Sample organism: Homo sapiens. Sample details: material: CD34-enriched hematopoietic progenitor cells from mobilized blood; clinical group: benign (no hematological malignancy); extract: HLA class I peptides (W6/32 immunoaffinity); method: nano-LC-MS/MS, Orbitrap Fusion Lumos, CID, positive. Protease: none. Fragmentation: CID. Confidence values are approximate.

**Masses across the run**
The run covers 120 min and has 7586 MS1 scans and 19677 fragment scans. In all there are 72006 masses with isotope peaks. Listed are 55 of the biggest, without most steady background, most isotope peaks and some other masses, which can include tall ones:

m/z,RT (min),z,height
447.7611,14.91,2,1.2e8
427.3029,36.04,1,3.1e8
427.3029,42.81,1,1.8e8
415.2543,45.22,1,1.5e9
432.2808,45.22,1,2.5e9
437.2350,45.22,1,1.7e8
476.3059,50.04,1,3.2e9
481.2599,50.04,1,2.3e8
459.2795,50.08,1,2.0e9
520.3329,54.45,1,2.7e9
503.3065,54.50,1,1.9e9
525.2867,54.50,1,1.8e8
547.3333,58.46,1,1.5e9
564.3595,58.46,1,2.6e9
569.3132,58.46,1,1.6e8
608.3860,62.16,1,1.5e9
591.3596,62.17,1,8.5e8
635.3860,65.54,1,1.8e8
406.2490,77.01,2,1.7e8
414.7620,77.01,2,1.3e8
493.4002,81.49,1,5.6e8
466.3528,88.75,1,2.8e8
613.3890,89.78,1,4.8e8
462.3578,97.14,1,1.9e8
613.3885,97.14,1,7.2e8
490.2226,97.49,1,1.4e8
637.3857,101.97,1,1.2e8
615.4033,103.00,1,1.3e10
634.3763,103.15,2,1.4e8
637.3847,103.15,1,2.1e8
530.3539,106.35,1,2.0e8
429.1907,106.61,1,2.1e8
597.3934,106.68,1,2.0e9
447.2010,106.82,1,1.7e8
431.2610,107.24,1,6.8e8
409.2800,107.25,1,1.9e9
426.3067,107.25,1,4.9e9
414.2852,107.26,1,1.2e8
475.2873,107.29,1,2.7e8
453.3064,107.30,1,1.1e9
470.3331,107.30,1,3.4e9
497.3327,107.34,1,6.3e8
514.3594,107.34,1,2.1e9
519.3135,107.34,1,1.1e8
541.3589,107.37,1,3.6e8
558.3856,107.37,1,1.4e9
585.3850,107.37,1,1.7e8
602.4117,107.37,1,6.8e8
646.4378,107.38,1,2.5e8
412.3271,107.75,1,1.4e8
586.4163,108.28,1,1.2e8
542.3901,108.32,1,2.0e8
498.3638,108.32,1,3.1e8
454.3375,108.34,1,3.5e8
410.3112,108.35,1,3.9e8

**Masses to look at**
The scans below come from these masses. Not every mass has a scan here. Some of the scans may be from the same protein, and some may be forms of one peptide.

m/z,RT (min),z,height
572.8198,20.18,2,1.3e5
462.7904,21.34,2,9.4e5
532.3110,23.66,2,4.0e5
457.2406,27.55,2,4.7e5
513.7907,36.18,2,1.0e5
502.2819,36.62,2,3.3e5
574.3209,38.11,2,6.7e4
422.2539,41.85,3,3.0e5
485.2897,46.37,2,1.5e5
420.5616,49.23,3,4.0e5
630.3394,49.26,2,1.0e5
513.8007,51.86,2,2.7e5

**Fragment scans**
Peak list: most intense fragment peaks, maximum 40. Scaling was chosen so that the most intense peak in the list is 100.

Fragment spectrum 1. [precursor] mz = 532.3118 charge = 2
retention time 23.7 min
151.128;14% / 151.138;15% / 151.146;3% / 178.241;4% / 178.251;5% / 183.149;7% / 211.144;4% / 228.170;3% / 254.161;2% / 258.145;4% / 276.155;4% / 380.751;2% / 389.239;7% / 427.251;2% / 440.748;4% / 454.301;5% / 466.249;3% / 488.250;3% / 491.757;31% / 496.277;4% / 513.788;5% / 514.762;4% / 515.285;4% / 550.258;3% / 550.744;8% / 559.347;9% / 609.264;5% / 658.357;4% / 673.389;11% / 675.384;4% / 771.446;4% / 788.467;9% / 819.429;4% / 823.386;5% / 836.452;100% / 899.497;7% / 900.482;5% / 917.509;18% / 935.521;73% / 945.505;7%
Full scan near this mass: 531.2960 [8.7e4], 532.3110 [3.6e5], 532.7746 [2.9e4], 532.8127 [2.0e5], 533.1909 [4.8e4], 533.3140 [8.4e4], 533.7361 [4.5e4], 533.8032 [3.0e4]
Hits:
  KVYNGILEK (confidence 0.99)
Peaks accounted for: b(2)-NH3 (211.144); b(2) (228.170); y(2)-H2O (258.145); y(2) (276.155); y(3) (389.239); b(4)-NH3 (488.250); y(5) (559.347); b(6)-NH3 (658.357); y(6) (673.389); b(6) (675.384); b(7)-NH3 (771.446); b(7) (788.467); y(7)-NH3 (819.429); y(7) (836.452); b(8)-H2O (899.497); b(8)-NH3 (900.482); b(8) (917.509); y(8) (935.521)

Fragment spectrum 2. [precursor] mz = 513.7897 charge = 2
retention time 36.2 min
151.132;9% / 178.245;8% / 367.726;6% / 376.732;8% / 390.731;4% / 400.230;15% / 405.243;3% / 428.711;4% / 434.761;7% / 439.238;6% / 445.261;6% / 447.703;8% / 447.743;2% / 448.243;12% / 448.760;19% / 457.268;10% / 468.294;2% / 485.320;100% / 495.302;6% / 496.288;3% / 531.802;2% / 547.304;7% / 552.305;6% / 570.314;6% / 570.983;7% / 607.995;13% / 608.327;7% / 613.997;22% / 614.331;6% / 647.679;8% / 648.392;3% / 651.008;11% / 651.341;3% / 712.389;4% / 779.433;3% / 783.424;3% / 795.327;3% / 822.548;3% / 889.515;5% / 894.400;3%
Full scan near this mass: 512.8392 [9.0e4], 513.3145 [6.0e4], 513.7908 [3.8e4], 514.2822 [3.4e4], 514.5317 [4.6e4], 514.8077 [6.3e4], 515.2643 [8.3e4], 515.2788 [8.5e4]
Hits:
  HPVVHPLDL (confidence 0.99)
Peaks accounted for: b(7)^2+ (390.731); b(8)-H2O^2+ (439.238); y(8)^2+ (445.261); b(8)^2+ (448.243); y(4) (457.268); b(5)-H2O (552.305); b(5) (570.314); y(8) (889.515)

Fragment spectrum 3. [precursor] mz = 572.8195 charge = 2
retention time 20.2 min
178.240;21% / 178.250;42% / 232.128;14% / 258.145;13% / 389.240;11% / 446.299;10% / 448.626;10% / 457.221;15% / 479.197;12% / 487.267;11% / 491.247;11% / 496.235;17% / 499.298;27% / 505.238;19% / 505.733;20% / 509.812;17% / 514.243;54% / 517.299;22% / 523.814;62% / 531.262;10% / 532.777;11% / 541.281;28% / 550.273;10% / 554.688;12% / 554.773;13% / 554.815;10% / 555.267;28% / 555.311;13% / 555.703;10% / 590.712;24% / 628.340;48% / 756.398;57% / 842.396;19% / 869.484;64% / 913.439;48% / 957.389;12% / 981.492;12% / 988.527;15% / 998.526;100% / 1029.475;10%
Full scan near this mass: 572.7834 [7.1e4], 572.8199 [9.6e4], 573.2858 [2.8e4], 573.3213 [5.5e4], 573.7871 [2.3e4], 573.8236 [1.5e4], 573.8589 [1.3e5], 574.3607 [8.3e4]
Hits:
  RTLQEQLEK (confidence 0.99)
Peaks accounted for: y(2)-H2O (258.145); y(3) (389.240); b(4) (499.298); y(4) (517.299); b(5) (628.340); b(6) (756.398); b(7) (869.484); b(8)-NH3 (981.492); y(8) (988.527); b(8) (998.526)

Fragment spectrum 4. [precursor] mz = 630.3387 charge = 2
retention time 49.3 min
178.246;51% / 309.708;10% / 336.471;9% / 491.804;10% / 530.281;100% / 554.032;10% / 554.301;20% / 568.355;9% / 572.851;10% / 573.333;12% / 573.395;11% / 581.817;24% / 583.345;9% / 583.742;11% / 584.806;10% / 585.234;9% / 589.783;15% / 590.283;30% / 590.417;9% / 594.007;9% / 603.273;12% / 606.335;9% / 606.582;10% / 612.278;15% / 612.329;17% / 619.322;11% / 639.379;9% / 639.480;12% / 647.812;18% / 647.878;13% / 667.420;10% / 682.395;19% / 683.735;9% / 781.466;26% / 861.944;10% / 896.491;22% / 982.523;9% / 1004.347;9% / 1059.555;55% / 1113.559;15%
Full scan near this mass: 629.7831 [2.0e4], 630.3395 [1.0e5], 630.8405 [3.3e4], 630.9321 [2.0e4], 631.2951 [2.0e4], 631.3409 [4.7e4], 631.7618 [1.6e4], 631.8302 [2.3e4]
Hits:
  SIYDVKYLMK (confidence 0.99)
Peaks accounted for: y(8)^2+ (530.281); y(4) (554.301); y(5) (682.395); y(6) (781.466); y(7) (896.491); b(8) (982.523); y(8) (1059.555); b(9) (1113.559)

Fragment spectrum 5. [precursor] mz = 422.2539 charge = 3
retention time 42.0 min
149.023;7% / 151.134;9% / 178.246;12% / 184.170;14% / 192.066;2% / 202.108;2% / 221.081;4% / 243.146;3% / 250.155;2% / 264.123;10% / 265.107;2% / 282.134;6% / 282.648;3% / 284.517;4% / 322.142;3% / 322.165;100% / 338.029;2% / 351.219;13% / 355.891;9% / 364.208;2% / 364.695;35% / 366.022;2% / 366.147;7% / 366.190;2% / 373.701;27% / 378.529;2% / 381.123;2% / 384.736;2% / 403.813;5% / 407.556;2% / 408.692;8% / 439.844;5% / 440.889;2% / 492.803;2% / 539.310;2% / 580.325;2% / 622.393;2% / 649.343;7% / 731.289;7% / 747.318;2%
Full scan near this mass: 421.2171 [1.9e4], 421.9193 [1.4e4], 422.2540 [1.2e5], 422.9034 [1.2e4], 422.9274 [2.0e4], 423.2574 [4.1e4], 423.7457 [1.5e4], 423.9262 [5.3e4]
Hits: not identified

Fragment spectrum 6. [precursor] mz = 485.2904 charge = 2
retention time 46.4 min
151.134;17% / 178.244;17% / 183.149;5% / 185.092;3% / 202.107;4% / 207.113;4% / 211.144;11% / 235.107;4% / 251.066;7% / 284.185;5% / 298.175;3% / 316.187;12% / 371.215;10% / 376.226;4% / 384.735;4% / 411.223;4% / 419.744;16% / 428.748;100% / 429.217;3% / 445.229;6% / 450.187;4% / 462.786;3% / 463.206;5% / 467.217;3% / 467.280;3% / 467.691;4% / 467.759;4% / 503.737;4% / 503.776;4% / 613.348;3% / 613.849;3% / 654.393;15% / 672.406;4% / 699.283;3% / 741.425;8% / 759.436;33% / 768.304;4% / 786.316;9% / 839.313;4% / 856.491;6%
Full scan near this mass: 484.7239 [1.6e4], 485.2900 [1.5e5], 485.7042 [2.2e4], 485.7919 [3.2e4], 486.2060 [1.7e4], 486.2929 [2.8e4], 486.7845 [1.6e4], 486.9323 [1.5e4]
Hits:
  LPSSRLPSL (confidence 0.90)
Peaks accounted for: a(2) (183.149); internal PS (185.092); b(2) (211.144); y(5)-H2O^2+ (284.185); b(3) (298.175); y(3) (316.187); y(7)-H2O^2+ (371.215); b(7)^2+ (376.226); b(8)^2+ (419.744); y(8)^2+ (428.748); b(6) (654.393); y(6) (672.406); y(7)-H2O (741.425); y(7) (759.436); y(8) (856.491)

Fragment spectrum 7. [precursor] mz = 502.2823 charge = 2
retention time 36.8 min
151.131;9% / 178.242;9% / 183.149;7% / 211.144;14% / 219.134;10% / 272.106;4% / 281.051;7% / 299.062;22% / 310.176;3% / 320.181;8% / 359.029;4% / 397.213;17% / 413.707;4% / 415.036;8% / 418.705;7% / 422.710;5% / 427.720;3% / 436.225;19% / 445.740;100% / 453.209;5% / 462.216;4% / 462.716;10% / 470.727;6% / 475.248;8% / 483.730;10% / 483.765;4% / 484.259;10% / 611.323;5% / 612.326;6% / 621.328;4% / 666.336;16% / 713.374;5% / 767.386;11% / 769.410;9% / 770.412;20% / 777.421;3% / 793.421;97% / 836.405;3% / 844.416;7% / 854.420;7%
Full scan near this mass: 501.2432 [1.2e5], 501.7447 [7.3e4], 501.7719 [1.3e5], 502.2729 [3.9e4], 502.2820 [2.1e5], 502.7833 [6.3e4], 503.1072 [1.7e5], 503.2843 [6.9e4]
Hits:
  IPPYSRASL (confidence 0.90)
Peaks accounted for: a(2) (183.149); b(2) (211.144); y(2) (219.134); y(7)^2+ (397.213); y(8)^2+ (445.740); y(7) (793.421)

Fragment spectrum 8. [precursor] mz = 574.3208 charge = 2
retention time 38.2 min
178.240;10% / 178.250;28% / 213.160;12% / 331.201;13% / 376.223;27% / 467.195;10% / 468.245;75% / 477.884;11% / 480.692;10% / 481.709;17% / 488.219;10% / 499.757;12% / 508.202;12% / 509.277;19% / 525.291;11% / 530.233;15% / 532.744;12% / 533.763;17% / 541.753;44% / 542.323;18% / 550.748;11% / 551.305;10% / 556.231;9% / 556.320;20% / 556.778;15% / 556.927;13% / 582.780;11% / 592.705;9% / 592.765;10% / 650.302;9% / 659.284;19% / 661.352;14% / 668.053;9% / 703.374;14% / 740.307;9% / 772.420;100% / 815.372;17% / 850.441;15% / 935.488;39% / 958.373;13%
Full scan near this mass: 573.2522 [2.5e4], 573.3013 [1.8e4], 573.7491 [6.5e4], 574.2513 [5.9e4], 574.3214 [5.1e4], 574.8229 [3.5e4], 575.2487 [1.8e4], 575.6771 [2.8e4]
Hits:
  VLYPEGIQTK (confidence 0.65)
Peaks accounted for: b(2) (213.160); b(3) (376.223); y(8)^2+ (468.245); b(7) (772.420); y(8) (935.488)

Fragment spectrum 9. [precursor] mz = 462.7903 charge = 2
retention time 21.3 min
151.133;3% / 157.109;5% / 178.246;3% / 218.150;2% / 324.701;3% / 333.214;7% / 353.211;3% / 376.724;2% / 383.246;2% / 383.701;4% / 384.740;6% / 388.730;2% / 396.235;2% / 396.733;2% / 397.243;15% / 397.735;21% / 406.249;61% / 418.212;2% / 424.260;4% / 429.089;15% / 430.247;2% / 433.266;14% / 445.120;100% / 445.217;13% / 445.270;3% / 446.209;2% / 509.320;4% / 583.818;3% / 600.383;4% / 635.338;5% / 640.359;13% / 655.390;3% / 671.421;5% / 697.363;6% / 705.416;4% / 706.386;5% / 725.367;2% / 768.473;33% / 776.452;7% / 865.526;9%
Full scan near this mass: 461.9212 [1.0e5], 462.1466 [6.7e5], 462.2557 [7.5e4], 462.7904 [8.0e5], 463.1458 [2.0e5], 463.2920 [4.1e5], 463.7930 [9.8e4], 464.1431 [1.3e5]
Hits:
  RPAALRGAL (confidence 0.99)
Peaks accounted for: b(6)-NH3^2+ (324.701); b(6)^2+ (333.214); b(7)-NH3^2+ (353.211); y(8)^2+ (384.740); b(8)-NH3^2+ (388.730); b(4) (396.235); b(8)^2+ (397.243); b(5) (509.320); y(6) (600.383); y(7) (671.421); b(7)-NH3 (705.416); y(8) (768.473); b(8)-NH3 (776.452)

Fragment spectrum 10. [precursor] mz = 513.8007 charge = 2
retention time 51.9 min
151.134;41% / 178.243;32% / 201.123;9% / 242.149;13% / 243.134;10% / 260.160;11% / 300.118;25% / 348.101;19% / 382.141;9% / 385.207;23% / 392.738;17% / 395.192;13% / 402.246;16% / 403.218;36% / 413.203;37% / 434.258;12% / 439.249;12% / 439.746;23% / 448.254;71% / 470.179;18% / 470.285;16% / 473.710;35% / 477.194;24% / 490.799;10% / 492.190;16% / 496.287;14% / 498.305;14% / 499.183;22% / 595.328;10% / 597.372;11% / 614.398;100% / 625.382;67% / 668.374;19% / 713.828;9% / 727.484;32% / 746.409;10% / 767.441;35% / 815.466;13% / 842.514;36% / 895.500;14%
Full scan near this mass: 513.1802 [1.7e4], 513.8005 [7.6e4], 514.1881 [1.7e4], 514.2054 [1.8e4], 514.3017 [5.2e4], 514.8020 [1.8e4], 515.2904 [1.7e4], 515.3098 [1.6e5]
Hits:
  SPDLVRVQL (confidence 0.99)
Peaks accounted for: y(2)-H2O (242.149); y(2)-NH3 (243.134); y(2) (260.160); b(3) (300.118); a(4) (385.207); b(4)-H2O (395.192); b(4) (413.203); b(8)-H2O^2+ (439.249); b(8)^2+ (448.254); y(8)^2+ (470.285); y(4)-NH3 (498.305); y(5)-NH3 (597.372); y(5) (614.398); b(6) (668.374); y(6) (727.484); b(7) (767.441); y(7) (842.514); b(8) (895.500)

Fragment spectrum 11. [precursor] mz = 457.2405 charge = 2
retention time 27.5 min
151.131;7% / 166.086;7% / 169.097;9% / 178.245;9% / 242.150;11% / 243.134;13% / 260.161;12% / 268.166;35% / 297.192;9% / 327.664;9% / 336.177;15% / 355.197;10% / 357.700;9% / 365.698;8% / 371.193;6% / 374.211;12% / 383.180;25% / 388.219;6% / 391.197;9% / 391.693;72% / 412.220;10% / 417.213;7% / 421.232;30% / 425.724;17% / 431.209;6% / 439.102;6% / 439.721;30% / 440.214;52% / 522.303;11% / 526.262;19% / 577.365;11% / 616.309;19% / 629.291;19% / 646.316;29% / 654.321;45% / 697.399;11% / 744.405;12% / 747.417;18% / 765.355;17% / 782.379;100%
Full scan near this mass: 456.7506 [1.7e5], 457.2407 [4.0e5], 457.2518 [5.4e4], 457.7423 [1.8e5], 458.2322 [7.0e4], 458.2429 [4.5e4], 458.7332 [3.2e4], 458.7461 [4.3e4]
Hits:
  APVSGNQQL (confidence 0.99)
Peaks accounted for: b(2) (169.097); y(2)-H2O (242.150); y(2)-NH3 (243.134); y(2) (260.161); b(3) (268.166); b(4) (355.197); y(3)-NH3 (371.193); y(3) (388.219); b(5) (412.220); b(6) (526.262); y(6)-NH3 (629.291); y(6) (646.316); b(7) (654.321); b(8)-NH3 (765.355); b(8) (782.379)
Probably mixed in: APKPQGPAF/2 at m/z 456.75, with y(1) (166.086); b(3) (297.192); y(4) (391.197); b(5) (522.303); y(6) (616.309); y(7) (744.405); b(8) (747.417)

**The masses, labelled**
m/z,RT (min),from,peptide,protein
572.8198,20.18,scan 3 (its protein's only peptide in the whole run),RTLQEQLEK,PNN (rests on one peptide)
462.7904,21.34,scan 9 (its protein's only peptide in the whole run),RPAALRGAL,RNASET2 (rests on one peptide)
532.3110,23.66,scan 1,KVYNGILEK,STIM2
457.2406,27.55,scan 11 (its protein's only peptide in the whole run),APVSGNQQL,GLYR1 (rests on one peptide)
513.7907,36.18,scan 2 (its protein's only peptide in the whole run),HPVVHPLDL,NSL1 (rests on one peptide)
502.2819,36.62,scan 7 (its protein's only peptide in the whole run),IPPYSRASL,KCNAB2 (rests on one peptide)
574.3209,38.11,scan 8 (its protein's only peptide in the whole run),VLYPEGIQTK (uncertain),"CD96, if the peptide is right (rests on one peptide)"
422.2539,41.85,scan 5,unassigned,-
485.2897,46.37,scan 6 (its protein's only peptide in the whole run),LPSSRLPSL,RHPN1 (rests on one peptide)
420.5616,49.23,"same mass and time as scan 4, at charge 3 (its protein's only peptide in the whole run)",SIYDVKYLMK,CNOT8 (rests on one peptide)
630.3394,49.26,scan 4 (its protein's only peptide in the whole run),SIYDVKYLMK,CNOT8 (rests on one peptide)
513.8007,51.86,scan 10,SPDLVRVQL,IPO8